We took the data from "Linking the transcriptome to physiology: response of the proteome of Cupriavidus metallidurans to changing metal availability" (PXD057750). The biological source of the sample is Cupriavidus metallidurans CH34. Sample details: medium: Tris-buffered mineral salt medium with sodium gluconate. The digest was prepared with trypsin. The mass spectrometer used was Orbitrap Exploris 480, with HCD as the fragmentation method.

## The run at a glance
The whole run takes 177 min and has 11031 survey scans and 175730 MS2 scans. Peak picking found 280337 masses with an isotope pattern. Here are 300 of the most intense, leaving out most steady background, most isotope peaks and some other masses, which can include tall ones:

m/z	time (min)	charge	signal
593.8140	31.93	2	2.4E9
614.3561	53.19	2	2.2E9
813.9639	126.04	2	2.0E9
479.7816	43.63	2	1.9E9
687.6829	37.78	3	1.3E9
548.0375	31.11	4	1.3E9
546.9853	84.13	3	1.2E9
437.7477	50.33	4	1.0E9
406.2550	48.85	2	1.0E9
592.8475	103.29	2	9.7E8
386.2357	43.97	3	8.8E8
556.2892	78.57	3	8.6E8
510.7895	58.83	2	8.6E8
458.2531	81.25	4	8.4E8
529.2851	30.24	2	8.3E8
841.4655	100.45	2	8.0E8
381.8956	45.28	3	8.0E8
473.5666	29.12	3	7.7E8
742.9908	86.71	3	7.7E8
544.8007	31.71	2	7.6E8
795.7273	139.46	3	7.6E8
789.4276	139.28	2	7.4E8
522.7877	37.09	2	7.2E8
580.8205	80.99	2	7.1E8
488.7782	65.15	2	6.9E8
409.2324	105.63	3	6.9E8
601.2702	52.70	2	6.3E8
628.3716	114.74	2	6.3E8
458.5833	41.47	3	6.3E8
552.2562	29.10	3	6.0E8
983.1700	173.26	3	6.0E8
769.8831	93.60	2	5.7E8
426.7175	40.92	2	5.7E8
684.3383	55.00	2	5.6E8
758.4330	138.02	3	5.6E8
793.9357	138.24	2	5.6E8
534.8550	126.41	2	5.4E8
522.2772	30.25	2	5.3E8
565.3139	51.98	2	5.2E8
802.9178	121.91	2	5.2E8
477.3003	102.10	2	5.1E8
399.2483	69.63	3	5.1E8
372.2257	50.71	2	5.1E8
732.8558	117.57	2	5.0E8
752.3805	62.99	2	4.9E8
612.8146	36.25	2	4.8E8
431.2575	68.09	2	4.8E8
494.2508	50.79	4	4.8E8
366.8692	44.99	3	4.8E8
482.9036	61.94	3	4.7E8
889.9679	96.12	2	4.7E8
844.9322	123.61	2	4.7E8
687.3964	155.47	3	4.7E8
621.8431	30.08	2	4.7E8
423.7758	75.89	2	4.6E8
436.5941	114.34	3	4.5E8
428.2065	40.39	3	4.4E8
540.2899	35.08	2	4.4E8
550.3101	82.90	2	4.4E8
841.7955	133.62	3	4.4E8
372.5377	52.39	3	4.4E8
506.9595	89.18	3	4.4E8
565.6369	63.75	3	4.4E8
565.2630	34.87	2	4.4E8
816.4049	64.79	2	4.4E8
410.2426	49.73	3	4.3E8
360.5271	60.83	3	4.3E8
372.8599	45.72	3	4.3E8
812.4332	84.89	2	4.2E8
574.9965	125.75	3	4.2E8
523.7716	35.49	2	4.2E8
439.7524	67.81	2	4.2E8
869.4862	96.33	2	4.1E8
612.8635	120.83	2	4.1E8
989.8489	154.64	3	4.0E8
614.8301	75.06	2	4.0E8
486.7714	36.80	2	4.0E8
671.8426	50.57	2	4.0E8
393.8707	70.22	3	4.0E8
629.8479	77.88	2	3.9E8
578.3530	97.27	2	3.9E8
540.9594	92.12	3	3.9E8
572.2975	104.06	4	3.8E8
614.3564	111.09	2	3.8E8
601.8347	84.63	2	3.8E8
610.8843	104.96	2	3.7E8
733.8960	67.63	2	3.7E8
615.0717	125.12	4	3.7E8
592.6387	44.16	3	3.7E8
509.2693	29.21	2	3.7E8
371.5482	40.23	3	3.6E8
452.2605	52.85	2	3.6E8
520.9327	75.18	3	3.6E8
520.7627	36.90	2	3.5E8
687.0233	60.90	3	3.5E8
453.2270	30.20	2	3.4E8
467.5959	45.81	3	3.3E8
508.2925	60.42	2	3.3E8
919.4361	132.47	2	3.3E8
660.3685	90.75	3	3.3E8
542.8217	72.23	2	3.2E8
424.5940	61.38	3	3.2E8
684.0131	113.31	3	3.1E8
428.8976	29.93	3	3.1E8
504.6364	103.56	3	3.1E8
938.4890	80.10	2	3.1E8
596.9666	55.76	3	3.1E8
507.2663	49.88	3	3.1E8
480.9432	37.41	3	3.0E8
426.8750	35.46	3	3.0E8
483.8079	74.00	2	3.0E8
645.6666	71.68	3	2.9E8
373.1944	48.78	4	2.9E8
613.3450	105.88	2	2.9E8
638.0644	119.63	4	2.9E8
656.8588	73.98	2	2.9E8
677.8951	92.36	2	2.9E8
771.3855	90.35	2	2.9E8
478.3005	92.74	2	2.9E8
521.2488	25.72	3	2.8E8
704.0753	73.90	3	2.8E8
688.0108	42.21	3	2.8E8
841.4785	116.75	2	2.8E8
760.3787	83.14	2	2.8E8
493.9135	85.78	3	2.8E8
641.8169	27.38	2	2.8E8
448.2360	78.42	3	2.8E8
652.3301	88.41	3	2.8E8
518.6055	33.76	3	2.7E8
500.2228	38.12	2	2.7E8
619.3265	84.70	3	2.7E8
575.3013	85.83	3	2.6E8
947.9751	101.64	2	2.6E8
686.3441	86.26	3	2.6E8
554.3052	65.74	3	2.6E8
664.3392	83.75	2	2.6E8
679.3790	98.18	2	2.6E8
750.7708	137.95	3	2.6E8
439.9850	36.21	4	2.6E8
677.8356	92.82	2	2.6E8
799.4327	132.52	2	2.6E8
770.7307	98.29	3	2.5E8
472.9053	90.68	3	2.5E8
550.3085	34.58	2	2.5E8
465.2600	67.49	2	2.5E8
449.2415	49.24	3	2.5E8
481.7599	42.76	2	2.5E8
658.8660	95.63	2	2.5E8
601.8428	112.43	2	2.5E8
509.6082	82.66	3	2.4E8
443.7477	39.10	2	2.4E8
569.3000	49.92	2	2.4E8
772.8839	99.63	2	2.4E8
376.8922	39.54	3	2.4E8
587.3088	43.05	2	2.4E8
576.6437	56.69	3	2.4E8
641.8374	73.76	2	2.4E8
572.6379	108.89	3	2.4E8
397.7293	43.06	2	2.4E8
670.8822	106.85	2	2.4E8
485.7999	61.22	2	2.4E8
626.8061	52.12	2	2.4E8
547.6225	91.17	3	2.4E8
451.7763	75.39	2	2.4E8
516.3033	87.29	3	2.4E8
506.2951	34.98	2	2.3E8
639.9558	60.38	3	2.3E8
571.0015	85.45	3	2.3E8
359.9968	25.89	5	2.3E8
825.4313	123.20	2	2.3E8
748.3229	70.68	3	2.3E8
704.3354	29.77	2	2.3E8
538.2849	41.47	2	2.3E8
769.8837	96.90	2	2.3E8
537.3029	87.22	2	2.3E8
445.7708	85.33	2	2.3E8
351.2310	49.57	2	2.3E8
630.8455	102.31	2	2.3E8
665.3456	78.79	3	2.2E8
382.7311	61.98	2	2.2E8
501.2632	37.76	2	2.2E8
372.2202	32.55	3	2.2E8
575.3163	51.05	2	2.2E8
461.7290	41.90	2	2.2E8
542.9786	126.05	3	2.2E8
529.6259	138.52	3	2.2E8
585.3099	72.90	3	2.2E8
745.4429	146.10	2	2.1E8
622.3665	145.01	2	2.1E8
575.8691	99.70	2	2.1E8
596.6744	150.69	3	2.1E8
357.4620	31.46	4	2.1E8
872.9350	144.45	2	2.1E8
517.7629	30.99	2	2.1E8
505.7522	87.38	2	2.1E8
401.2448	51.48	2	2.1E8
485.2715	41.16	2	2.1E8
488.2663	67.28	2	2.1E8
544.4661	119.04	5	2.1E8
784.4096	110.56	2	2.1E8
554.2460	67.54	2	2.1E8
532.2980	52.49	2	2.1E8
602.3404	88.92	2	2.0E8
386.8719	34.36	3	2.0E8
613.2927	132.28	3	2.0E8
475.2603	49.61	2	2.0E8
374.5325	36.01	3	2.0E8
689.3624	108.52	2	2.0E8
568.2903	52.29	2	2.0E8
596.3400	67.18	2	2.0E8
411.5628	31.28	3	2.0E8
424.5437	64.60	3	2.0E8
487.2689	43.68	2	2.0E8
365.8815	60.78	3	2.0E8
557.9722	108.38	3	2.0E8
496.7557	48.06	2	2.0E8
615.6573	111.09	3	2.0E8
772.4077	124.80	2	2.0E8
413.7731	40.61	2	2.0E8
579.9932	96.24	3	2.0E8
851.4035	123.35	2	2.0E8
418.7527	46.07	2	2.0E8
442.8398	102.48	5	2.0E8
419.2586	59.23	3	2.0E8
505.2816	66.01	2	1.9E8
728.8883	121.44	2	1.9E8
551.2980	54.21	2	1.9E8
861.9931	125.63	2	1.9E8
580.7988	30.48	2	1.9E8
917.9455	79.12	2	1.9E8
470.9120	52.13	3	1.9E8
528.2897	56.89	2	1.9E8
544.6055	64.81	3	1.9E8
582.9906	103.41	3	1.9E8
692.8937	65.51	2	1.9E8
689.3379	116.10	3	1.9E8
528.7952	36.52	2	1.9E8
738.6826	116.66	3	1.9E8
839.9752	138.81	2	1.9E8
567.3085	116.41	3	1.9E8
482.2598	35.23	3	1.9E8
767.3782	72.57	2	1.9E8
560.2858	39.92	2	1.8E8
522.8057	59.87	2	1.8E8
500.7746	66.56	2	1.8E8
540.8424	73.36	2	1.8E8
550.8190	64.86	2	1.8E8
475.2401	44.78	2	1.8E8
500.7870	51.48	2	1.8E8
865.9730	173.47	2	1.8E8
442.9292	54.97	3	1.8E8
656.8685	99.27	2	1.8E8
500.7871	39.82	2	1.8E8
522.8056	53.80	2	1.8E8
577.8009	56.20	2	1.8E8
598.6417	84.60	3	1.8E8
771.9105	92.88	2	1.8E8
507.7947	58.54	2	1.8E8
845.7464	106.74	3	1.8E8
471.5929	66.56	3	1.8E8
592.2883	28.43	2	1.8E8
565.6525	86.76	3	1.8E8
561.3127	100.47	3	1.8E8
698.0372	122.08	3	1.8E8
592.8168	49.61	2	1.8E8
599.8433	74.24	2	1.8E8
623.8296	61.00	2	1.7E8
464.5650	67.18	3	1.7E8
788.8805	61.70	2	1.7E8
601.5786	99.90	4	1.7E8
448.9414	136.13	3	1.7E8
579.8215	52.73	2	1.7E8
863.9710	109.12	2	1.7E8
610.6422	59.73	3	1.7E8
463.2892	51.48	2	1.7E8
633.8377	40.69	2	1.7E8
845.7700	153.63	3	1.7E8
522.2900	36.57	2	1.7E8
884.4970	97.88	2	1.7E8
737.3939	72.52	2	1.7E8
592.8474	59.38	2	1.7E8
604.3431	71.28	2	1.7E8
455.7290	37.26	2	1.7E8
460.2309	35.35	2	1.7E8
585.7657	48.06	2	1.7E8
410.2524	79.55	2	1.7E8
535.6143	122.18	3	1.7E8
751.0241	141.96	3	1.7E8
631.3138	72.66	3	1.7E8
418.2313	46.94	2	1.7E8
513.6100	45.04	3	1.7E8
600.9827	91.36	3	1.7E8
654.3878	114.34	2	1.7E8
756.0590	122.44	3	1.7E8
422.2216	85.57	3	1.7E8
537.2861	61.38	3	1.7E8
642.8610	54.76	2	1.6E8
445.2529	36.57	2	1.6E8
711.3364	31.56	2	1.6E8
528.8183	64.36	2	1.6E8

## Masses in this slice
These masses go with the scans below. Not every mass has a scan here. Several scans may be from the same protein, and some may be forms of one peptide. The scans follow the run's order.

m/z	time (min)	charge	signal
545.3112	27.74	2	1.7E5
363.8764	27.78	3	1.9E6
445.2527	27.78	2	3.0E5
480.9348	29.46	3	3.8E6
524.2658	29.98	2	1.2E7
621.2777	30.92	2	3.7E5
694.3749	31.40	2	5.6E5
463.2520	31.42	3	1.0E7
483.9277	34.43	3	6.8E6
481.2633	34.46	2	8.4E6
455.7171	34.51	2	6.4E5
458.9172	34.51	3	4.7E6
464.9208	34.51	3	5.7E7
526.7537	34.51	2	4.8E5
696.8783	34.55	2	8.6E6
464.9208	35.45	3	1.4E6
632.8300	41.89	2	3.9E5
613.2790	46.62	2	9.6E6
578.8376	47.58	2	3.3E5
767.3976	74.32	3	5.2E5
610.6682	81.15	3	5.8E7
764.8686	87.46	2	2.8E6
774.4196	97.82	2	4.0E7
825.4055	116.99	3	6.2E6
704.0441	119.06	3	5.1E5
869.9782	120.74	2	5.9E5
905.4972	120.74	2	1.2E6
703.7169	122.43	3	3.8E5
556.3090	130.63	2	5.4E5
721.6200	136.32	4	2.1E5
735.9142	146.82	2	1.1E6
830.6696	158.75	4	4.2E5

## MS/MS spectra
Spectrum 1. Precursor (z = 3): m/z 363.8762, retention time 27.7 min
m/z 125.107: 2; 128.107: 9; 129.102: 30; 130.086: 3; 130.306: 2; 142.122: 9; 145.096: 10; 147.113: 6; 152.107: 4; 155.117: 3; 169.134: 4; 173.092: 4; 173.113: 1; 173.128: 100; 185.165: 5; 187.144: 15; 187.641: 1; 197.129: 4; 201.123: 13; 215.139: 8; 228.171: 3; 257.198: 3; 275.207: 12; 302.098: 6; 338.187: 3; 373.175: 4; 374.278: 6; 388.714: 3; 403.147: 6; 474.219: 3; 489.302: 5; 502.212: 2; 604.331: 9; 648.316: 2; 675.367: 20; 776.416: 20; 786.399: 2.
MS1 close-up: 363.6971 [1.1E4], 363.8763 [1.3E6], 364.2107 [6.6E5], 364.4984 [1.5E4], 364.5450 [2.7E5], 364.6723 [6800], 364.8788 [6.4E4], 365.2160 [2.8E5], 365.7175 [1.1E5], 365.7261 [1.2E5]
Best match: TVLTADDVKK, probability 0.99
Interpreted peaks: [(147.113, "y1+"), (275.207, "y2+"), (374.278, "y3+"), (187.641, "y3++"), (489.302, "y4+"), (604.331, "y5+"), (675.367, "y6+"), (338.187, "y6++"), (776.416, "y7+"), (388.714, "y7++"), (201.123, "b2+"), (129.102, "y1-H2O+"), (130.086, "y1-NH3+"), (257.198, "y2-H2O+"), (173.128, "a2+"), (145.096, "TA-CO internal"), (173.092, "TA internal"), (187.144, "LT-CO internal"), (197.129, "LT-H2O internal"), (215.139, "LT internal"), (228.171, "VK internal"), (302.098, "ADD internal"), (403.147, "TADD internal")]

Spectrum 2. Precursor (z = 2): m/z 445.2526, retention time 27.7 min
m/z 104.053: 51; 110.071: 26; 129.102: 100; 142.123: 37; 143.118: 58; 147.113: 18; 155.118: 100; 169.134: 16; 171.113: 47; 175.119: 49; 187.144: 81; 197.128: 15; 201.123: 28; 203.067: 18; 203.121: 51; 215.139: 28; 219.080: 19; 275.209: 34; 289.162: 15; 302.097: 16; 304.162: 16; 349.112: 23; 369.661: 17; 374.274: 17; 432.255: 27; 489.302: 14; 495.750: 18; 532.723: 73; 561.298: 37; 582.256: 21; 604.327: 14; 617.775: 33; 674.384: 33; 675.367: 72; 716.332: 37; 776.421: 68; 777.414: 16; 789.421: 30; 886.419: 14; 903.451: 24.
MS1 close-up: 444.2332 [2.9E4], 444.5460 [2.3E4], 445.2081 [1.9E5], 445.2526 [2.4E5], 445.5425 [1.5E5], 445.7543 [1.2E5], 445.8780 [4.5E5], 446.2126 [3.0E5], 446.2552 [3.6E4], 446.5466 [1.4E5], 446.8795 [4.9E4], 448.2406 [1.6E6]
Compared with scan 1, the neutral mass is about 200.12 Da lighter. The two peak together, so the shorter may have broken off the longer in the ion source. The peaks in common include scan 1's y1+, y2+, y3+, y4+, y5+, y6+ and y7+.
Best match: LTADDVKK, probability 0.99
Interpreted peaks: [(147.113, "y1+"), (275.209, "y2+"), (374.274, "y3+"), (489.302, "y4+"), (604.327, "y5+"), (675.367, "y6+"), (776.421, "y7+"), (215.139, "b2+"), (129.102, "y1-H2O+"), (197.128, "b2-H2O+"), (187.144, "a2+"), (302.097, "ADD internal")]

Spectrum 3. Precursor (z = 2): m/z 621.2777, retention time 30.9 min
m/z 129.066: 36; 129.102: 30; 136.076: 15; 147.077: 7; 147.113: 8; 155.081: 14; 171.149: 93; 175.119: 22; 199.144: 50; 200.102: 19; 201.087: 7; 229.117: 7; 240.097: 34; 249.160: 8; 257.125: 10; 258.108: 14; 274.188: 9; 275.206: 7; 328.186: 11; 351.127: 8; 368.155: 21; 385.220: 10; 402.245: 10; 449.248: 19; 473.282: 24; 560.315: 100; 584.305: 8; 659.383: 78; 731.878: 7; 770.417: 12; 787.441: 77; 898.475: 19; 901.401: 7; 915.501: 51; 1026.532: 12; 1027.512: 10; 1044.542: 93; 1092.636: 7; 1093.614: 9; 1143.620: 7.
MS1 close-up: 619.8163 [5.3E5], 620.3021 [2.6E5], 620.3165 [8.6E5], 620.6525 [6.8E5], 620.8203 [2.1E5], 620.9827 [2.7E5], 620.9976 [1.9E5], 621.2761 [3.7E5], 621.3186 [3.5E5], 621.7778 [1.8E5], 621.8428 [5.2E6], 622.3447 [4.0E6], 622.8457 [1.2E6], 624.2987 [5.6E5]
Best match: no reliable match

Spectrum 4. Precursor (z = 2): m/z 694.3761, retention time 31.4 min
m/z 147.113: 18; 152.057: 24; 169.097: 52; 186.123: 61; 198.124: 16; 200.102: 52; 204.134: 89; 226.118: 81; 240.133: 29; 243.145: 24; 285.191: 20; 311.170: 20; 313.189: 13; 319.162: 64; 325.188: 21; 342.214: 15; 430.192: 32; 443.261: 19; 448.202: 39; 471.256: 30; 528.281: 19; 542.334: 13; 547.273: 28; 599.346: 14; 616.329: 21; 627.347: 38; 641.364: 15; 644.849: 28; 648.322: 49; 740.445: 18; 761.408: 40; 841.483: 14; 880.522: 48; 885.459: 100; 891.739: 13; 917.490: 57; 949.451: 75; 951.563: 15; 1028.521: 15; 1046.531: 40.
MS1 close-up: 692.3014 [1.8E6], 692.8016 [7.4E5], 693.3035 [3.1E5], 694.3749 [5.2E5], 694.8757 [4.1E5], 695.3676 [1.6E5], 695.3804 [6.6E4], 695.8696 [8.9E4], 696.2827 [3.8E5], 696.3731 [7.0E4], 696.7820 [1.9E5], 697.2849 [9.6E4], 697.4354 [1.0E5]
Best match: (ac)-QQKTVLTADDVK, probability 0.90
Interpreted peaks: [(147.113, "y1+"), (547.273, "y5+"), (648.322, "y6+"), (761.408, "y7+"), (528.281, "b4+"), (627.347, "b5+"), (841.483, "b7+")]

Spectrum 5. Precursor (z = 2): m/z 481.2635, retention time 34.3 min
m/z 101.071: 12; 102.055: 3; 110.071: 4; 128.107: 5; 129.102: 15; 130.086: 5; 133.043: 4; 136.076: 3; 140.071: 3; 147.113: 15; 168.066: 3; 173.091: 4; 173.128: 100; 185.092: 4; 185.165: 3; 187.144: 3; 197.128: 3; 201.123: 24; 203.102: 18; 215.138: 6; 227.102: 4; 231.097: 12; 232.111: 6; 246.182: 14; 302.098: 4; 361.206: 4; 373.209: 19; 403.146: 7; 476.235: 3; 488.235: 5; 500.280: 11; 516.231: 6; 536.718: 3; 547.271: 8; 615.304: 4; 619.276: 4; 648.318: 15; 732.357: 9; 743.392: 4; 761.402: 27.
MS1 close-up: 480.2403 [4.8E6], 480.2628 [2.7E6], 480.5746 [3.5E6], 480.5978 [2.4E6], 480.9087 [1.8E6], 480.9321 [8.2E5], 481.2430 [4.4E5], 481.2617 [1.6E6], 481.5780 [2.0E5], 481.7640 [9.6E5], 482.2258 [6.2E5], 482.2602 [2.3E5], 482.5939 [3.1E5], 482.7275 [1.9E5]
Relative to scan 1, this peptide measures about 128.09 Da lighter. The peaks in common include scan 1's b2+ and y1+. Shifted by that mass: scan 1's y3+ to 246.182 (y2+ here), y4+ to 361.206 (y3+ here), y5+ to 476.235 (y4+ here), y6+ to 547.271 (y5+ here), y7+ to 648.318 (y6+ here).
Best match: TVLTADDVK, probability 0.99
Interpreted peaks: [(147.113, "y1+"), (246.182, "y2+"), (361.206, "y3+"), (476.235, "y4+"), (547.271, "y5+"), (648.318, "y6+"), (761.402, "y7+"), (201.123, "b2+"), (129.102, "y1-H2O+"), (130.086, "y1-NH3+"), (743.392, "y7-H2O+"), (173.128, "a2+"), (173.091, "TA internal"), (187.144, "LT-CO internal"), (197.128, "LT-H2O internal"), (215.138, "LT internal"), (302.098, "ADD internal"), (403.146, "TADD internal")]

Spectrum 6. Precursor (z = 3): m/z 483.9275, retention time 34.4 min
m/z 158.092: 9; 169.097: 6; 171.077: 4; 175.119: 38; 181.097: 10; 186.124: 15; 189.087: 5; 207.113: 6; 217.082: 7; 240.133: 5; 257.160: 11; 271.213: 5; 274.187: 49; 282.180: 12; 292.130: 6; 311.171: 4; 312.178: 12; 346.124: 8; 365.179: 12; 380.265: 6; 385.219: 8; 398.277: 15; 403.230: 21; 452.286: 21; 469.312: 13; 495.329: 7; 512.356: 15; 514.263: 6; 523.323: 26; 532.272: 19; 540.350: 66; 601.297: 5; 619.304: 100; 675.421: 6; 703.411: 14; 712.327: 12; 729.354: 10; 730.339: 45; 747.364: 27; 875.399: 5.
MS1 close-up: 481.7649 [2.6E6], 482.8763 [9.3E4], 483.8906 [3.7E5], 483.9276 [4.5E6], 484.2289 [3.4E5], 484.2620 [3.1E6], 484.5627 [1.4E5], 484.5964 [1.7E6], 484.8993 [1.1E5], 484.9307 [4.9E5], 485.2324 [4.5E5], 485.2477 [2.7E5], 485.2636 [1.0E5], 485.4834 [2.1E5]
Best match: (cam)-KLVAAYQSEEVR, probability 0.80 / K(cam)LVAAYQSEEVR, probability 0.10
Interpreted peaks for the first candidate: [(175.119, "y1+"), (274.187, "y2+"), (403.230, "y3+"), (532.272, "y4+"), (619.304, "y5+"), (747.364, "y6+"), (186.124, "b1+"), (398.277, "b3+"), (469.312, "b4+"), (540.350, "b5+"), (703.411, "b6+"), (158.092, "y1-NH3+"), (257.160, "y2-NH3+"), (385.219, "y3-H2O+"), (514.263, "y4-H2O+"), (601.297, "y5-H2O+"), (729.354, "y6-H2O+"), (730.339, "y6-NH3+"), (365.179, "y6-H2O++"), (282.180, "b2-NH3+"), (380.265, "b3-H2O+"), (452.286, "b4-NH3+"), (523.323, "b5-NH3+"), (271.213, "a2+"), (512.356, "a5+"), (675.421, "a6+"), (189.087, "SE-CO internal"), (217.082, "SE internal"), (292.130, "YQ internal"), (346.124, "SEE internal")]

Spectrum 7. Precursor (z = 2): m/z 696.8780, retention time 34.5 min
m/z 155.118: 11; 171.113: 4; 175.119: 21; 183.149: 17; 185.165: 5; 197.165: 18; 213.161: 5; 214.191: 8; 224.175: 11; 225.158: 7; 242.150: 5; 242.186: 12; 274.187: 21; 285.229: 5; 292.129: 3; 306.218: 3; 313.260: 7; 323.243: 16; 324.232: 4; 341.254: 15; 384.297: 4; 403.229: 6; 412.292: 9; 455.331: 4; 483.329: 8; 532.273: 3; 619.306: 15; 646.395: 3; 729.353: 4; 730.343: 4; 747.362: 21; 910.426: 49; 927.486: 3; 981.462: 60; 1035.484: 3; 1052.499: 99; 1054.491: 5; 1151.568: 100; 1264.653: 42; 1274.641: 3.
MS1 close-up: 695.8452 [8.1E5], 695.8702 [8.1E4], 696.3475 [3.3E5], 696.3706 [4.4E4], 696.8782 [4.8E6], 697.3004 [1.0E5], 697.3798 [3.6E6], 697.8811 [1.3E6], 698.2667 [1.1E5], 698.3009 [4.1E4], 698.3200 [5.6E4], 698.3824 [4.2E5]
Best match: KLVAAYQSEEVR, probability 0.99
Interpreted peaks: [(175.119, "y1+"), (274.187, "y2+"), (403.229, "y3+"), (532.273, "y4+"), (619.306, "y5+"), (747.362, "y6+"), (910.426, "y7+"), (981.462, "y8+"), (1052.499, "y9+"), (1151.568, "y10+"), (1264.653, "y11+"), (242.186, "b2+"), (341.254, "b3+"), (412.292, "b4+"), (483.329, "b5+"), (646.395, "b6+"), (729.353, "y6-H2O+"), (730.343, "y6-NH3+"), (224.175, "b2-H2O+"), (225.158, "b2-NH3+"), (323.243, "b3-H2O+"), (214.191, "a2+"), (313.260, "a3+"), (384.297, "a4+"), (455.331, "a5+"), (171.113, "VA internal"), (185.165, "LV-CO internal"), (213.161, "LV internal"), (242.150, "VAA internal"), (292.129, "YQ internal")]

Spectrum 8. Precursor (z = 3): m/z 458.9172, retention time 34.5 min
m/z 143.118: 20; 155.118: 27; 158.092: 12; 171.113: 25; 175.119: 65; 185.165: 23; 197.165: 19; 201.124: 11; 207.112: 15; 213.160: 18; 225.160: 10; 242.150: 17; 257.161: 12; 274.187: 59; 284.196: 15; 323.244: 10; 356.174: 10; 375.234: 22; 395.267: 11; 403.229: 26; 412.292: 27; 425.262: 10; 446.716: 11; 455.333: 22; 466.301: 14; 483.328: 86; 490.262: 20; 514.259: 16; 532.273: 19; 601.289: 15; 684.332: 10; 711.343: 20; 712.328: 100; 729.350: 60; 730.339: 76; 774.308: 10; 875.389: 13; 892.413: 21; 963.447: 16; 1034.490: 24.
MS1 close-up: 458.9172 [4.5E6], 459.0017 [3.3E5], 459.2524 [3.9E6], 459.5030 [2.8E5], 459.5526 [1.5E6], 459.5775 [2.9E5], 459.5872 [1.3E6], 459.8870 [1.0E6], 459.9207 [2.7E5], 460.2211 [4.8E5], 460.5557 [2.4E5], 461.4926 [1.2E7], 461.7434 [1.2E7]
Best match: no confident match

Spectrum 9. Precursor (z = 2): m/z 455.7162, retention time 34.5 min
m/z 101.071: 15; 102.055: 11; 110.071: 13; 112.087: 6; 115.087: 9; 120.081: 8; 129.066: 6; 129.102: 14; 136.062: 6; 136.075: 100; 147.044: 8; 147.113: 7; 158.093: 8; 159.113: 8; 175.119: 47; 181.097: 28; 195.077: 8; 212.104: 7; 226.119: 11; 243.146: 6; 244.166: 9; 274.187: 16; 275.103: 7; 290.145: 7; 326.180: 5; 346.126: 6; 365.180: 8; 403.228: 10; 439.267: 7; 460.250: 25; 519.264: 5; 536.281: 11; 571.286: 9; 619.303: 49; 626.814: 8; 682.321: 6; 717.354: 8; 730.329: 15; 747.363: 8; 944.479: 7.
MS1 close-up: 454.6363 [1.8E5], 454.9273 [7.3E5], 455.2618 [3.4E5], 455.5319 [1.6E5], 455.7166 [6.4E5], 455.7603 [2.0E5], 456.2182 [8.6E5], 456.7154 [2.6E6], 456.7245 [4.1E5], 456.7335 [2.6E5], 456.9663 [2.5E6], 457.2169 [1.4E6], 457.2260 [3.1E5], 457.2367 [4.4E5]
Against scan 7, this peptide measures about 482.32 Da lighter. Recurring here: scan 7's y1+, y2+, y3+, y5+ and y6+.
Best match: YQSEEVR, probability 0.99
Interpreted peaks: [(175.119, "y1+"), (274.187, "y2+"), (403.228, "y3+"), (619.303, "y5+"), (747.363, "y6+"), (158.093, "y1-NH3+"), (730.329, "y6-NH3+"), (365.180, "y6-H2O++"), (275.103, "b2-NH3+"), (346.126, "SEE internal"), (101.071, "imm Q"), (102.055, "imm E"), (112.087, "imm R-NH3"), (136.075, "imm Y")]

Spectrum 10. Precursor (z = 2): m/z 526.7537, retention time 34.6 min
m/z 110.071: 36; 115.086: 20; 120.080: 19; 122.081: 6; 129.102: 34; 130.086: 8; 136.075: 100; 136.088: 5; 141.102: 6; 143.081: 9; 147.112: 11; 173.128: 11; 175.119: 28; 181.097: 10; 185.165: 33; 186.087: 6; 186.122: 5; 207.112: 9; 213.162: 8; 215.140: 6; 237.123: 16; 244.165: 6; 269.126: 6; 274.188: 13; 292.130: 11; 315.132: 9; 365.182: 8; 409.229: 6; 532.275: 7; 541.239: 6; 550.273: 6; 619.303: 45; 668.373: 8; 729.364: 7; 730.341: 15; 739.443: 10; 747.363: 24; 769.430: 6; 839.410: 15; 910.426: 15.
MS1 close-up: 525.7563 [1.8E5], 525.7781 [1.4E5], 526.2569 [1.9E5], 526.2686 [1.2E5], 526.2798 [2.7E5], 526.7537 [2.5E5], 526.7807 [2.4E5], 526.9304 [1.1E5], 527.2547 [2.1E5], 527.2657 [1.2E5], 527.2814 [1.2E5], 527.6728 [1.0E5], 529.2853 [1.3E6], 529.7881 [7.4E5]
Compared with scan 9, the neutral mass is about 142.07 Da heavier. The two peak together, so the shorter may have broken off the longer in the ion source. The peaks in common include that scan's y1+, y2+, y5+ and y6+.
Best match: AAYQSEEVR, probability 0.99
Interpreted peaks: [(175.119, "y1+"), (274.188, "y2+"), (532.275, "y4+"), (619.303, "y5+"), (747.363, "y6+"), (910.426, "y7+"), (143.081, "b2+"), (729.364, "y6-H2O+"), (730.341, "y6-NH3+"), (365.182, "y6-H2O++"), (115.086, "a2+"), (292.130, "YQ internal"), (136.075, "imm Y")]

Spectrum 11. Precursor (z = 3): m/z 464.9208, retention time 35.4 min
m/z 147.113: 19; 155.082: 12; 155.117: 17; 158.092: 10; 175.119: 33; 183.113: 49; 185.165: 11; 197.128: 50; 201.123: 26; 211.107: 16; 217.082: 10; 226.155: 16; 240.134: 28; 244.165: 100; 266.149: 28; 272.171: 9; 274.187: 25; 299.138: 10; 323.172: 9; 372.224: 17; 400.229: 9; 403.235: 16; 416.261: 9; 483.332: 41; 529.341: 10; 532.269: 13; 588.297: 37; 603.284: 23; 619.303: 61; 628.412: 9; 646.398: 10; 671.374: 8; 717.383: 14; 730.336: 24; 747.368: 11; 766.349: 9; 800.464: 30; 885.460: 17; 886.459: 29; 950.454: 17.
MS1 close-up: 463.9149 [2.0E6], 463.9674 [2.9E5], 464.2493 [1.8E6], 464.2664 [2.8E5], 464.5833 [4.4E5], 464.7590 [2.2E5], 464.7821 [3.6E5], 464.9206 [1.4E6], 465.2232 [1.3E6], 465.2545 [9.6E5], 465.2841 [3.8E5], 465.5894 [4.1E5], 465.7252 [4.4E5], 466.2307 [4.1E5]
Same neutral mass as scan 7, at another charge. Recurring here: scan 7's b5+, b6+, y1+, y2+, y3+, y4+, y5+ and y6+.
Best match: KLVAAYQSEEVR, probability 0.99
Interpreted peaks: [(175.119, "y1+"), (274.187, "y2+"), (403.235, "y3+"), (532.269, "y4+"), (619.303, "y5+"), (747.368, "y6+"), (483.332, "b5+"), (646.398, "b6+"), (158.092, "y1-NH3+"), (730.336, "y6-NH3+")]

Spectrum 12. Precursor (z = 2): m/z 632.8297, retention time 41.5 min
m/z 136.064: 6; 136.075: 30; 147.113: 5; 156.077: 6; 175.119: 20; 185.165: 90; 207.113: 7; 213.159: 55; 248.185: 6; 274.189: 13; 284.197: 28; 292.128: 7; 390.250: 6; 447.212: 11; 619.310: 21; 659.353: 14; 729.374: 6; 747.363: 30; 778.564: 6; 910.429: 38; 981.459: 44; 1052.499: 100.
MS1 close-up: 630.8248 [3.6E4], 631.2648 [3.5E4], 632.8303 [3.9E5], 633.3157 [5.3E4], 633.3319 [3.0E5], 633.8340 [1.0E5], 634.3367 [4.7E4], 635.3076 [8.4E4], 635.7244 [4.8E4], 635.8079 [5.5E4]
Against scan 11, this peptide measures about 128.10 Da lighter. Shared peaks include scan 11's y1+, y2+, y5+ and y6+.
Best match: LVAAYQSEEVR, probability 0.99
Interpreted peaks: [(175.119, "y1+"), (274.189, "y2+"), (619.310, "y5+"), (747.363, "y6+"), (910.429, "y7+"), (981.459, "y8+"), (1052.499, "y9+"), (213.159, "b2+"), (284.197, "b3+"), (185.165, "a2+"), (292.128, "YQ internal"), (136.075, "imm Y")]

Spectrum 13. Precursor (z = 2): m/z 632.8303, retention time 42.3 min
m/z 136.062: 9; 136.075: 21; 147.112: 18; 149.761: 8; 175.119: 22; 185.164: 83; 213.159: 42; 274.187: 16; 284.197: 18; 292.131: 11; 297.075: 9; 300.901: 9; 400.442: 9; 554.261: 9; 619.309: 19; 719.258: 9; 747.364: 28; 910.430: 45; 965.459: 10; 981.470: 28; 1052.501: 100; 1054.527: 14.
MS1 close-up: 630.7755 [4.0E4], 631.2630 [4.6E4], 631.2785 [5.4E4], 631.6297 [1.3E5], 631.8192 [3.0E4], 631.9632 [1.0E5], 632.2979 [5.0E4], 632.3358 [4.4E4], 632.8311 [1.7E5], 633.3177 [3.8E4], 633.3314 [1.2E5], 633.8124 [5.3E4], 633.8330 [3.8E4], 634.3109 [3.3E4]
The same precursor as scan 12. Shared peaks include scan 12's b3+, y1+, y2+, y5+, y6+, y7+, y8+ and y9+.
Best match: LVAAYQSEEVR, probability 0.99
Interpreted peaks: [(175.119, "y1+"), (274.187, "y2+"), (619.309, "y5+"), (747.364, "y6+"), (910.430, "y7+"), (981.470, "y8+"), (1052.501, "y9+"), (213.159, "b2+"), (284.197, "b3+"), (185.164, "a2+"), (292.131, "YQ internal"), (136.075, "imm Y")]

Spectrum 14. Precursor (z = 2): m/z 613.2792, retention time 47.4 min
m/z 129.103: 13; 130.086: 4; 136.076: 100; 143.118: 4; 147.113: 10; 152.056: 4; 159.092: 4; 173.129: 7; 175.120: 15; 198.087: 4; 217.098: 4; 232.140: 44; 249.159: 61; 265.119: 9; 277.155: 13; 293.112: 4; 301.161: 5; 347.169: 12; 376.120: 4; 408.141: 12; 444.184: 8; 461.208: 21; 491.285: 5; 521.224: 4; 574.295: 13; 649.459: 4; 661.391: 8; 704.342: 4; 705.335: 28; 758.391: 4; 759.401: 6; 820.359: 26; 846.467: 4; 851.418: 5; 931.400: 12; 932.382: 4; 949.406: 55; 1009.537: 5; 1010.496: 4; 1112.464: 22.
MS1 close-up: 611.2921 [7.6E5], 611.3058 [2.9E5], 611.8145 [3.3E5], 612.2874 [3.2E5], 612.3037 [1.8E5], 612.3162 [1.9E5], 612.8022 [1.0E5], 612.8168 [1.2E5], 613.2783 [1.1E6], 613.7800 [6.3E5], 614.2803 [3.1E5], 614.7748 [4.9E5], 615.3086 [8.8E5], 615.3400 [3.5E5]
Best match: IYEDMINN(deam)GR, probability 0.99
Interpreted peaks: [(175.120, "y1+"), (232.140, "y2+"), (347.169, "y3+"), (461.208, "y4+"), (574.295, "y5+"), (705.335, "y6+"), (820.359, "y7+"), (949.406, "y8+"), (1112.464, "y9+"), (277.155, "b2+"), (521.224, "b4+"), (444.184, "y4-NH3+"), (931.400, "y8-H2O+"), (932.382, "y8-NH3+"), (249.159, "a2+"), (265.119, "YE-CO internal"), (293.112, "YE internal"), (376.120, "EDM internal"), (408.141, "YED internal"), (136.076, "imm Y")]

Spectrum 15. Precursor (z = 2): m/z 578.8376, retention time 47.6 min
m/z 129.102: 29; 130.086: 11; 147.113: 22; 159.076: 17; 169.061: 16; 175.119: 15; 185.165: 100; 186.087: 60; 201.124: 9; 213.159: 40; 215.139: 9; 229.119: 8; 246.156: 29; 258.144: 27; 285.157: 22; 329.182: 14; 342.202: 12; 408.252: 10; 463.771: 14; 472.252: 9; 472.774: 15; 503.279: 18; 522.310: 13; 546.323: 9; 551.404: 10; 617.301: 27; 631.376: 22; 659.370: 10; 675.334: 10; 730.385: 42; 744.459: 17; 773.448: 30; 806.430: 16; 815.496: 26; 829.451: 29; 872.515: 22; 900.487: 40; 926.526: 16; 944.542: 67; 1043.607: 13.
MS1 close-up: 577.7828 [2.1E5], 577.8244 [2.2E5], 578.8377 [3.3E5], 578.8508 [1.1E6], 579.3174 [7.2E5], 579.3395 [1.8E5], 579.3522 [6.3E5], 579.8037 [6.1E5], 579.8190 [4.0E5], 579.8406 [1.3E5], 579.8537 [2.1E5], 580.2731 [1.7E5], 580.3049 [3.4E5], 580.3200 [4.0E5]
Best match: GQVVGAVGVSGVK, probability 0.90
Interpreted peaks: [(147.113, "y1+"), (546.323, "y6+"), (773.448, "y9+"), (872.515, "y10+"), (186.087, "b2+"), (285.157, "b3+"), (129.102, "y1-H2O+"), (130.086, "y1-NH3+"), (169.061, "b2-NH3+")]

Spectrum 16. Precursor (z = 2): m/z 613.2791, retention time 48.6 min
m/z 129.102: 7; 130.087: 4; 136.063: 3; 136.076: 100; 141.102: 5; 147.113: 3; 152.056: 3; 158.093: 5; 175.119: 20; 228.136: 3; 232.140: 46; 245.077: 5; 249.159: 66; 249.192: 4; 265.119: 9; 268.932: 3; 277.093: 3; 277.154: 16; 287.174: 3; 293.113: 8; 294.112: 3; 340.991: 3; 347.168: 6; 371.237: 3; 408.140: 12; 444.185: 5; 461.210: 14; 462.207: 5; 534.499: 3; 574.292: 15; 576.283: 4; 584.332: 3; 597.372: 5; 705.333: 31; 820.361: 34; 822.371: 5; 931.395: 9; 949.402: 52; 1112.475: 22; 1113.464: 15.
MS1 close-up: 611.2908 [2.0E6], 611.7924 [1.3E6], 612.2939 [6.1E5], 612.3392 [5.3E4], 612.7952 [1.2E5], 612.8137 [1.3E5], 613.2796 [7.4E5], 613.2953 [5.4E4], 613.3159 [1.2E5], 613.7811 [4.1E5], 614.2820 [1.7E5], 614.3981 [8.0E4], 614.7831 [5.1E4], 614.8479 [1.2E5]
Same precursor as scan 14. Shared peaks include that scan's y2+, y3+, y4+, y5+, y6+, y7+, y8+ and y9+.
Best match: IYEDMINN(deam)GR, probability 0.99
Interpreted peaks: [(175.119, "y1+"), (232.140, "y2+"), (347.168, "y3+"), (461.210, "y4+"), (574.292, "y5+"), (705.333, "y6+"), (820.361, "y7+"), (949.402, "y8+"), (1112.475, "y9+"), (277.154, "b2+"), (158.093, "y1-NH3+"), (444.185, "y4-NH3+"), (931.395, "y8-H2O+"), (249.159, "a2+"), (228.136, "IN internal"), (245.077, "ED internal"), (265.119, "YE-CO internal"), (293.113, "YE internal"), (408.140, "YED internal"), (136.076, "imm Y")]

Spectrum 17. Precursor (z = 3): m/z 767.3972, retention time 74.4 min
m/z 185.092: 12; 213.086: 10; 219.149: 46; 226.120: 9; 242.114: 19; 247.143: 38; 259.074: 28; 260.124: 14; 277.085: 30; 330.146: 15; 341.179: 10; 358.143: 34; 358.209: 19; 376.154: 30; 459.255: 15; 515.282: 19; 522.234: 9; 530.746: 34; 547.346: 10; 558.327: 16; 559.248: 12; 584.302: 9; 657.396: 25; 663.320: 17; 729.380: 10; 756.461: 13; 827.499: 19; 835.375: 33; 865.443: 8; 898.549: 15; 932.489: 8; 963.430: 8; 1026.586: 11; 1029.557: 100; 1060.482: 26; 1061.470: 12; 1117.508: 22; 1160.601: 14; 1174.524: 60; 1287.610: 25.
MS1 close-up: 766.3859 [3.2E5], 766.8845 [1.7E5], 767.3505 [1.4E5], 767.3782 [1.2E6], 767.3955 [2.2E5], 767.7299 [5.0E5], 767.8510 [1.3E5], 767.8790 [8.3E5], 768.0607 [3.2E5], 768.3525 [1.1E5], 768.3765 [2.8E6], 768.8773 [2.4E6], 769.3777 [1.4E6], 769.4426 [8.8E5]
Best match: NDGIALMAGDTVLGAVREARDR, probability 0.55 / something unlisted, probability 0.45
Interpreted peaks: [(1029.557, "y9+"), (515.282, "y9++"), (729.380, "y13++"), (584.302, "b6+")]
Probable second peptide in the scan: FVIGGPQGDC(cam)GLTGR/2 at m/z 767.38, with b2+ 247.143, y6+ 663.320, y8+ 835.375, y9+ 963.430, y10+ 1060.482, y11+ 1117.508, y12+ 1174.524, y13+ 1287.610

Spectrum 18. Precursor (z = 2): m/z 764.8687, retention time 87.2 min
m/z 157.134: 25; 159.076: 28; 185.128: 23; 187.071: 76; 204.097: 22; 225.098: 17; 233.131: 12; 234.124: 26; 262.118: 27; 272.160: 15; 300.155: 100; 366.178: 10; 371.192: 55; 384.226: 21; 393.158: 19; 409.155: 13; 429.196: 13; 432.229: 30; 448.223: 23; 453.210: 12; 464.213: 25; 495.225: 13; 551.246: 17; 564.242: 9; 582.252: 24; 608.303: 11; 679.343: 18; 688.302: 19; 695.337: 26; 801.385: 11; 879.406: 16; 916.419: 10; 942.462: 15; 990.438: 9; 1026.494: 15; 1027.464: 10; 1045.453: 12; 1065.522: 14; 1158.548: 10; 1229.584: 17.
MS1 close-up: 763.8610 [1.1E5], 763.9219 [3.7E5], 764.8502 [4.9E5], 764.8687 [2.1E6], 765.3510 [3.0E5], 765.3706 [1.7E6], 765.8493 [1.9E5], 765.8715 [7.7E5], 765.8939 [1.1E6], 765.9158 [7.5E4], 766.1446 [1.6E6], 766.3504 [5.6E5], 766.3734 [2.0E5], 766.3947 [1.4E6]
Best match: DAIALEDIHSPYAN, probability 0.99
Interpreted peaks: [(204.097, "y2+"), (464.213, "y4+"), (551.246, "y5+"), (688.302, "y6+"), (801.385, "y7+"), (916.419, "y8+"), (1045.453, "y9+"), (1158.548, "y10+"), (1229.584, "y11+"), (187.071, "b2+"), (300.155, "b3+"), (371.192, "b4+"), (1065.522, "b10+"), (1027.464, "y9-H2O+"), (159.076, "a2+"), (272.160, "a3+"), (157.134, "AI-CO internal"), (185.128, "AI internal"), (225.098, "HS internal"), (366.178, "DIH internal"), (429.196, "ALED internal"), (453.210, "DIHS internal")]

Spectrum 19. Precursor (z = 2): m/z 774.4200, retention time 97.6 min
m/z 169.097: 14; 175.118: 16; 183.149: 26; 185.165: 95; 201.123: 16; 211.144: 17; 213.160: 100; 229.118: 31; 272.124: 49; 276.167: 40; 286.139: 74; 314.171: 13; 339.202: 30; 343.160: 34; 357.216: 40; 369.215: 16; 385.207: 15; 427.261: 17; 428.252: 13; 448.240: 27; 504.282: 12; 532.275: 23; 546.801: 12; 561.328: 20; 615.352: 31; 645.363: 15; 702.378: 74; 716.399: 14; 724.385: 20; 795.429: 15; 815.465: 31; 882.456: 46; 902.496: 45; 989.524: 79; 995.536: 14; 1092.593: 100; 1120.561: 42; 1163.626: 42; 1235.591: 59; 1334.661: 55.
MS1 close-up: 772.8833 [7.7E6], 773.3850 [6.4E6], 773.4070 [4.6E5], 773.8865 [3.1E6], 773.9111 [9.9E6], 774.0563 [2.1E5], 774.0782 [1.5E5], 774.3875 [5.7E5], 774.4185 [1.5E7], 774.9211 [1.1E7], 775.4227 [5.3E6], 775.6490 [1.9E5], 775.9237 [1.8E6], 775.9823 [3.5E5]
Best match: LDGVAPISAYIATEK, probability 0.99
Interpreted peaks: [(448.240, "y4+"), (561.328, "y5+"), (724.385, "y6+"), (795.429, "y7+"), (882.456, "y8+"), (995.536, "y9+"), (1092.593, "y10+"), (546.801, "y10++"), (1163.626, "y11+"), (229.118, "b2+"), (286.139, "b3+"), (385.207, "b4+"), (201.123, "a2+"), (272.124, "DGV internal"), (343.160, "DGVA internal"), (369.215, "APIS internal"), (532.275, "PISAY internal"), (645.363, "PISAYI internal")]

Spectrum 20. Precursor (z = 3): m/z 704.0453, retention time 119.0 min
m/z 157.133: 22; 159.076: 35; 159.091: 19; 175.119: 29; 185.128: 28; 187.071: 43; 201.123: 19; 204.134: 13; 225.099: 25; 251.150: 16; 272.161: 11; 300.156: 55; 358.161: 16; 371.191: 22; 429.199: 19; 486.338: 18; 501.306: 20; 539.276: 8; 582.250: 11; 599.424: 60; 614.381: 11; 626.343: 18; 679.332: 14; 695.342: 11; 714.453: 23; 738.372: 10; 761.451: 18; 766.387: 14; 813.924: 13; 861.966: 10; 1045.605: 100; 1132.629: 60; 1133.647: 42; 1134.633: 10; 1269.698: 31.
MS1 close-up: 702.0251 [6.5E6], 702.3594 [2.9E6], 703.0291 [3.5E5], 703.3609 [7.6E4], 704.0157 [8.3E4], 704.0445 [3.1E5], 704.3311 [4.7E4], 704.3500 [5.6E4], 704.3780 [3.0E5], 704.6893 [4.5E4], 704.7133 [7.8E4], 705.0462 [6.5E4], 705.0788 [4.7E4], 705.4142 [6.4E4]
Compared with scan 18, this peptide measures about 581.39 Da heavier. The peaks in common include scan 18's b2+, b3+ and b4+. Shifted by that mass: scan 18's y4+ to 1045.605 (y9+ here), y5+ to 1132.629 (y10+ here), y6+ to 1269.698 (y11+ here).
Best match: DAIALEDIHSPYAN(deam)IIVVR, probability 0.99
Interpreted peaks: [(175.119, "y1+"), (486.338, "y4+"), (599.424, "y5+"), (714.453, "y6+"), (1045.605, "y9+"), (1132.629, "y10+"), (1269.698, "y11+"), (813.924, "y14++"), (187.071, "b2+"), (300.156, "b3+"), (371.191, "b4+"), (626.343, "y11-H2O++"), (861.966, "y15-NH3++"), (159.076, "a2+"), (272.161, "a3+"), (157.133, "AI-CO internal"), (185.128, "AI internal"), (225.099, "HS internal"), (251.150, "IH internal"), (358.161, "LED internal"), (429.199, "ALED internal")]

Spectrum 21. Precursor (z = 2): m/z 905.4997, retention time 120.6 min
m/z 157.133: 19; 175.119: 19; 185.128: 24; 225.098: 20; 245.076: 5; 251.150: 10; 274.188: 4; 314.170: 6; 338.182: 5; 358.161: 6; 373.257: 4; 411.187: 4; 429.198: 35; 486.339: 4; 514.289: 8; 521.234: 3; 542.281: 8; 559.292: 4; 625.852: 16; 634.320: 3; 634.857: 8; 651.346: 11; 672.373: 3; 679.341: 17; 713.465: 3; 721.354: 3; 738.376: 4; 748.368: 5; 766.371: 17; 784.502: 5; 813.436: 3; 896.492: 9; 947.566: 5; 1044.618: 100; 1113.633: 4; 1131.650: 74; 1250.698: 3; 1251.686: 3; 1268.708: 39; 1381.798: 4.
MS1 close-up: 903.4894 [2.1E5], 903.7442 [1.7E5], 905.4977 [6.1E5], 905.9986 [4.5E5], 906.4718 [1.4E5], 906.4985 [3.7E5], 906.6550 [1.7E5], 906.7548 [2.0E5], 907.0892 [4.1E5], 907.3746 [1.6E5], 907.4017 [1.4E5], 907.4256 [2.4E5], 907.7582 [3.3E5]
Best match: ALEDIHSPYANIIVVR, probability 0.99
Interpreted peaks: [(175.119, "y1+"), (274.188, "y2+"), (373.257, "y3+"), (486.339, "y4+"), (713.465, "y6+"), (784.502, "y7+"), (947.566, "y8+"), (1044.618, "y9+"), (1131.650, "y10+"), (1268.708, "y11+"), (634.857, "y11++"), (1381.798, "y12+"), (813.436, "y14++"), (185.128, "b2+"), (314.170, "b3+"), (429.198, "b4+"), (542.281, "b5+"), (679.341, "b6+"), (766.371, "b7+"), (1113.633, "y10-H2O+"), (1250.698, "y11-H2O+"), (1251.686, "y11-NH3+"), (625.852, "y11-H2O++"), (411.187, "b4-H2O+"), (748.368, "b7-H2O+"), (157.133, "a2+"), (514.289, "a5+"), (651.346, "a6+"), (738.376, "a7+"), (896.492, "parent-H2O++"), (225.098, "HS internal"), (245.076, "ED internal"), (251.150, "IH internal"), (338.182, "IHS internal"), (358.161, "LED internal"), (672.373, "PYANII internal")]

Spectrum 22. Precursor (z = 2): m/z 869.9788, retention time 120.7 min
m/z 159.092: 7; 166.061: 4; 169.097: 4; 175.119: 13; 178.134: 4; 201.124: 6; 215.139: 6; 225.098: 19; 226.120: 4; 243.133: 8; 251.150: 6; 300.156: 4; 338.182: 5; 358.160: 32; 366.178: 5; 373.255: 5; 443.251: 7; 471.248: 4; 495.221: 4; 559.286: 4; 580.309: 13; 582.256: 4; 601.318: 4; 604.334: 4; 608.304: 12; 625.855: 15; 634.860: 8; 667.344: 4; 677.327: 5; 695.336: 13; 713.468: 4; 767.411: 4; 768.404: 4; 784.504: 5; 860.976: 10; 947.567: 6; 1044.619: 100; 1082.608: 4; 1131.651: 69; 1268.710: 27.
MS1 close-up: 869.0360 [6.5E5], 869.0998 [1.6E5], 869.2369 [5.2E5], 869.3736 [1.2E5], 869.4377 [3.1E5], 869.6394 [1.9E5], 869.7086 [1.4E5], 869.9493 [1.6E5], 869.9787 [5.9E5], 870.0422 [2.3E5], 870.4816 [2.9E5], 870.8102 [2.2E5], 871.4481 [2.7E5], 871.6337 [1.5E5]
Compared with scan 21, the neutral mass is about 71.04 Da lighter. The two peak together, so the shorter may have broken off the longer in the ion source. Shared peaks include scan 21's y3+, y6+, y7+, y8+, y9+, y10+, y11+ and y11++. Moved by the same mass: scan 21's b3+ to 243.133 (b2+ here), b4+ to 358.160 (b3+ here), b5+ to 471.248 (b4+ here), b6+ to 608.304 (b5+ here), b7+ to 695.336 (b6+ here).
Best match: LEDIHSPYANIIVVR, probability 0.99
Interpreted peaks: [(175.119, "y1+"), (373.255, "y3+"), (713.468, "y6+"), (784.504, "y7+"), (947.567, "y8+"), (1044.619, "y9+"), (1131.651, "y10+"), (1268.710, "y11+"), (634.860, "y11++"), (243.133, "b2+"), (358.160, "b3+"), (471.248, "b4+"), (608.304, "b5+"), (695.336, "b6+"), (625.855, "y11-H2O++"), (677.327, "b6-H2O+"), (215.139, "a2+"), (443.251, "a4+"), (580.309, "a5+"), (667.344, "a6+"), (860.976, "parent-H2O++"), (225.098, "HS internal"), (251.150, "IH internal"), (338.182, "IHS internal"), (366.178, "DIH internal"), (495.221, "EDIH internal"), (559.286, "PYANI internal")]

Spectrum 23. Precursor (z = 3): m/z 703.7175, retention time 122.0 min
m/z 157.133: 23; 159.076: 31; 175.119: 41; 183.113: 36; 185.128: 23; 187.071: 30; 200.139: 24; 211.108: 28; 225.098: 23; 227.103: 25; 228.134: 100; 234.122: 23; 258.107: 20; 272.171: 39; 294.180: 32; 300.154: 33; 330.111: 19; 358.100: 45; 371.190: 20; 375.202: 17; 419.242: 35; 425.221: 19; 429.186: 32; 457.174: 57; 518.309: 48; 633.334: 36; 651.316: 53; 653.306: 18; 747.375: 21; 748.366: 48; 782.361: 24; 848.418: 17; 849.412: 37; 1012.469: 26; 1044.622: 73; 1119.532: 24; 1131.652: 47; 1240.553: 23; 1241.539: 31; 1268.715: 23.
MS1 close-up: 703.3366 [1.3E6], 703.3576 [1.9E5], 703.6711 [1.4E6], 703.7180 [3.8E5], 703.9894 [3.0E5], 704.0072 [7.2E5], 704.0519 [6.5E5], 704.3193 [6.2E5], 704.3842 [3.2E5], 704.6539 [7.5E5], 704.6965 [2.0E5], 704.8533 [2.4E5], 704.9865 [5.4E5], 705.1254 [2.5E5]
Compared with scan 20, the neutral mass is about 0.98 Da lighter. Shared peaks include that scan's b2+, b3+, b4+ and y1+. Shifted by that mass: that scan's y9+ to 1044.622, y10+ to 1131.652, y11+ to 1268.715.
Best match: DAIALEDIHSPYANIIVVR, probability 0.90
Interpreted peaks: [(175.119, "y1+"), (1044.622, "y9+"), (1131.652, "y10+"), (1268.715, "y11+"), (187.071, "b2+"), (300.154, "b3+"), (371.190, "b4+"), (159.076, "a2+")]

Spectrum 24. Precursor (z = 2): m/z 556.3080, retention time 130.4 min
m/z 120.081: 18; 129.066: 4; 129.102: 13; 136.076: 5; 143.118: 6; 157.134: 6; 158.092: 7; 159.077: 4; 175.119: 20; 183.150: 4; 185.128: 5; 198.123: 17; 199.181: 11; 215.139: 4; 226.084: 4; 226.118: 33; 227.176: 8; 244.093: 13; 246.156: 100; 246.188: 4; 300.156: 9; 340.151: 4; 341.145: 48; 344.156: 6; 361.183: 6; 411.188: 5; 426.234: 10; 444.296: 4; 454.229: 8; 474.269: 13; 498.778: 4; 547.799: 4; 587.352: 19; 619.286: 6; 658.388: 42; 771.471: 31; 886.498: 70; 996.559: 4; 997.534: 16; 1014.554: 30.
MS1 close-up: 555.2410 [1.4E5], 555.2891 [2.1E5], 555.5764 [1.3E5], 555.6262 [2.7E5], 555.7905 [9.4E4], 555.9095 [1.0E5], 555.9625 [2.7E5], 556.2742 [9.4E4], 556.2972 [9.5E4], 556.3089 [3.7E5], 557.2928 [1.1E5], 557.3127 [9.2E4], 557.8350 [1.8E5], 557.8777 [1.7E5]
Best match: QDPLLLDAAR, probability 0.75 / QDPLLLADAR, probability 0.25
Interpreted peaks for the first candidate: [(175.119, "y1+"), (246.156, "y2+"), (658.388, "y6+"), (771.471, "y7+"), (244.093, "b2+"), (341.145, "b3+"), (454.229, "b4+"), (158.092, "y1-NH3+"), (226.084, "b2-H2O+"), (426.234, "a4+"), (547.799, "parent-NH3++"), (199.181, "LL-CO internal"), (227.176, "LL internal"), (300.156, "LDA internal")]

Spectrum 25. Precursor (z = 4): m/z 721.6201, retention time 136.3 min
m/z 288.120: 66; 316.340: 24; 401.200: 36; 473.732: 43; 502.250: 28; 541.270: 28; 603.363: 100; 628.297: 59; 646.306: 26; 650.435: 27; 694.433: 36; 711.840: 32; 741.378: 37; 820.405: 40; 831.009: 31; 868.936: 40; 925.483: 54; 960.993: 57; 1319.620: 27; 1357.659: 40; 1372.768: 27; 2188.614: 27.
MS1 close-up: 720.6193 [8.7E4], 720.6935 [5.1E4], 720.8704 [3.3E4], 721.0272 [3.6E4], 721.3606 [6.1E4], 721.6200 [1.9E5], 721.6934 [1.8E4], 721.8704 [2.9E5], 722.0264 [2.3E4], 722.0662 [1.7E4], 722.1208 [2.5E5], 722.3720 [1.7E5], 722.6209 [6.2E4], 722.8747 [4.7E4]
Best match: unknown

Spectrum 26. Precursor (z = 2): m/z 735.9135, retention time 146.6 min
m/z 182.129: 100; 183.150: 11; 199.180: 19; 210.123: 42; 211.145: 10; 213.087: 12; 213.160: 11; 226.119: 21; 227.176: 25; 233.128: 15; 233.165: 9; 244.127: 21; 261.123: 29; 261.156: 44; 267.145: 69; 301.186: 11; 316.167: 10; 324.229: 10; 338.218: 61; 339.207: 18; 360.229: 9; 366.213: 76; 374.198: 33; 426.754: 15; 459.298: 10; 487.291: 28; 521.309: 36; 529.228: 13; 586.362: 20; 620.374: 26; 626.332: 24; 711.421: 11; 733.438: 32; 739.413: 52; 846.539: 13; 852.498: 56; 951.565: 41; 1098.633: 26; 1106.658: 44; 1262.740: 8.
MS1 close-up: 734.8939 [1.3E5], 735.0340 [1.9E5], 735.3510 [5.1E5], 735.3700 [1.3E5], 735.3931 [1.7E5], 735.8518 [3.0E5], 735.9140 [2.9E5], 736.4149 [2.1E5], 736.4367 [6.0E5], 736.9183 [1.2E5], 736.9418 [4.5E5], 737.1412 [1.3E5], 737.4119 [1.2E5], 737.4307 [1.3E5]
Best match: unidentified

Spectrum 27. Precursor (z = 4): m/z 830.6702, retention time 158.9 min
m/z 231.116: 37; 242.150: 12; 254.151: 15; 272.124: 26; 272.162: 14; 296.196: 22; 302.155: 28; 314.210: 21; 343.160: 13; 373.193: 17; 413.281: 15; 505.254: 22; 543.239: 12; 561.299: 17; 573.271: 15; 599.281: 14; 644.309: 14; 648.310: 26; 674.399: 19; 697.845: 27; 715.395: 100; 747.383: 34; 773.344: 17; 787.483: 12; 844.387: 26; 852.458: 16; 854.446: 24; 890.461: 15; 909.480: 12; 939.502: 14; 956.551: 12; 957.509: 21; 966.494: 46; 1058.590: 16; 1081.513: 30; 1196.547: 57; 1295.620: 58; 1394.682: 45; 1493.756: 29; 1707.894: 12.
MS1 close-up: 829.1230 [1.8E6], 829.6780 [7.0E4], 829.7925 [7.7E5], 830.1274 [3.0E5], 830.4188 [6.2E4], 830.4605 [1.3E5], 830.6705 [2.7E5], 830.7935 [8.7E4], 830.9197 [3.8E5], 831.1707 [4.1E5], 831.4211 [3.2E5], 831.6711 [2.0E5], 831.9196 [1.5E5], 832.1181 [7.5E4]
Best match: VMAAAEAEALANNWAVTIVVVDDGGHPLAMQR, probability 0.99
Interpreted peaks: [(505.254, "y4+"), (715.395, "y6+"), (852.458, "y7+"), (909.480, "y8+"), (966.494, "y9+"), (1081.513, "y10+"), (1196.547, "y11+"), (1295.620, "y12+"), (648.310, "y12++"), (1394.682, "y13+"), (697.845, "y13++"), (1493.756, "y14+"), (747.383, "y14++"), (1707.894, "y16+"), (854.446, "y16++"), (939.502, "y18++"), (231.116, "b2+"), (302.155, "b3+"), (373.193, "b4+"), (573.271, "b6+"), (644.309, "b7+"), (773.344, "b8+"), (844.387, "b9+"), (254.151, "AVT-H2O internal"), (272.124, "AAE internal"), (272.162, "AVT internal"), (296.196, "VTI-H2O internal"), (314.210, "VTI internal"), (343.160, "AAAE internal")]

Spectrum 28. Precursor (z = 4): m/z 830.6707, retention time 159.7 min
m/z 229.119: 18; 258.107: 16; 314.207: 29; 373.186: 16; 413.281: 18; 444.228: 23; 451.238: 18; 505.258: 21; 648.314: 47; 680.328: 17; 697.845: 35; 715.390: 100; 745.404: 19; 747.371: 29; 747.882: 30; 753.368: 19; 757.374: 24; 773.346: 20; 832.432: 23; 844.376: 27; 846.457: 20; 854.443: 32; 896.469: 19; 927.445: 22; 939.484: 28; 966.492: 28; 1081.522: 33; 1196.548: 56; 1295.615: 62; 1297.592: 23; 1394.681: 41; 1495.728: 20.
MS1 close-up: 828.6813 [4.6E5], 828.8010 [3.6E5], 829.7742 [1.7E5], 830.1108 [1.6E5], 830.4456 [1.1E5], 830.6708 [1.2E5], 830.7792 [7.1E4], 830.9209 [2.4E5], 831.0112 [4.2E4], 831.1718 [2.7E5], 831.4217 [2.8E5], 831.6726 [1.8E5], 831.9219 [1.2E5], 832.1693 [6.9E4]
Same precursor as scan 27. Shared peaks include scan 27's y11+, y12+, y12++, y13+, y13++, y14++, y16++ and y18++.
Best match: VMAAAEAEALANNWAVTIVVVDDGGHPLAMQR, probability 0.90
Interpreted peaks: [(505.258, "y4+"), (715.390, "y6+"), (966.492, "y9+"), (1081.522, "y10+"), (1196.548, "y11+"), (1295.615, "y12+"), (648.314, "y12++"), (1394.681, "y13+"), (697.845, "y13++"), (747.371, "y14++"), (854.443, "y16++"), (939.484, "y18++"), (373.186, "b4+"), (444.228, "b5+"), (773.346, "b8+"), (844.376, "b9+"), (314.207, "VTI internal")]

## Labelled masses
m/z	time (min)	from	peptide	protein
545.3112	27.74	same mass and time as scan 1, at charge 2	TVLTADDVKK	Heme-binding protein (Q1LL16)
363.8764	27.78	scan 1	TVLTADDVKK	Heme-binding protein (Q1LL16)
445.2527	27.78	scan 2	LTADDVKK	Heme-binding protein (Q1LL16)
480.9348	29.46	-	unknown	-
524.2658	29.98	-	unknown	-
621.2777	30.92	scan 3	unknown	-
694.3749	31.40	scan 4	(ac)-QQKTVLTADDVK	Heme-binding protein (Q1LL16)
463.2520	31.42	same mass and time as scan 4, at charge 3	(ac)-QQKTVLTADDVK	Heme-binding protein (Q1LL16)
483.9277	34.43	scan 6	(cam)-KLVAAYQSEEVR (site uncertain)	metQ
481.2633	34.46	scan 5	TVLTADDVK	Heme-binding protein (Q1LL16)
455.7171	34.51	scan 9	YQSEEVR	metQ
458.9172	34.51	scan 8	unknown	-
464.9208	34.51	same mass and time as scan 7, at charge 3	KLVAAYQSEEVR	metQ
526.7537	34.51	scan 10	AAYQSEEVR	metQ
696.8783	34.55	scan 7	KLVAAYQSEEVR	metQ
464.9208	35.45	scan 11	KLVAAYQSEEVR	metQ
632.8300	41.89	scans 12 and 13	LVAAYQSEEVR	metQ
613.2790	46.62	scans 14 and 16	IYEDMINN(deam)GR	Heme-binding protein (Q1LL16)
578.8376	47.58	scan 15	GQVVGAVGVSGVK	Heme-binding protein (Q1LL16)
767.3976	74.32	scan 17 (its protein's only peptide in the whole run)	NDGIALMAGDTVLGAVREARDR (uncertain)	Intradiol ring-cleavage dioxygenase (Q1LCJ2), if the peptide is right (rests on one peptide)
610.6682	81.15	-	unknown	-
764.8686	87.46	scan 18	DAIALEDIHSPYAN	metQ
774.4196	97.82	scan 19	LDGVAPISAYIATEK	Heme-binding protein (Q1LL16)
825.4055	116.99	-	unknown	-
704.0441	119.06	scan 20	DAIALEDIHSPYAN(deam)IIVVR	metQ
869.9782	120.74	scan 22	LEDIHSPYANIIVVR	metQ
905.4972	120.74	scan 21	ALEDIHSPYANIIVVR	metQ
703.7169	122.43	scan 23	DAIALEDIHSPYANIIVVR	metQ
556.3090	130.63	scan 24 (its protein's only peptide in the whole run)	QDPLLLDAAR (uncertain)	potH, if the peptide is right (rests on one peptide)
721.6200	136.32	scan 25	unknown	-
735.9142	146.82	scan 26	unknown	-
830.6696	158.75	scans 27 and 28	VMAAAEAEALANNWAVTIVVVDDGGHPLAMQR	Heme-binding protein (Q1LL16)

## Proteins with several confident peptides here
- Scans 1, 2, 4, 5, 14, 15, 16, 19, 27 and 28: 8 peptides of Heme-binding protein (Rmet_2281, Q1LL16). These scans cover residues 2-61, 74-83 and 106-118 of its 135 residues.
- Scans 6, 7, 9, 10, 11, 12, 13, 18, 20, 21, 22 and 23: 8 peptides of Lipoprotein (metQ, Q1LDX5). These scans cover residues 215-233 and 244-255 of its 270 residues.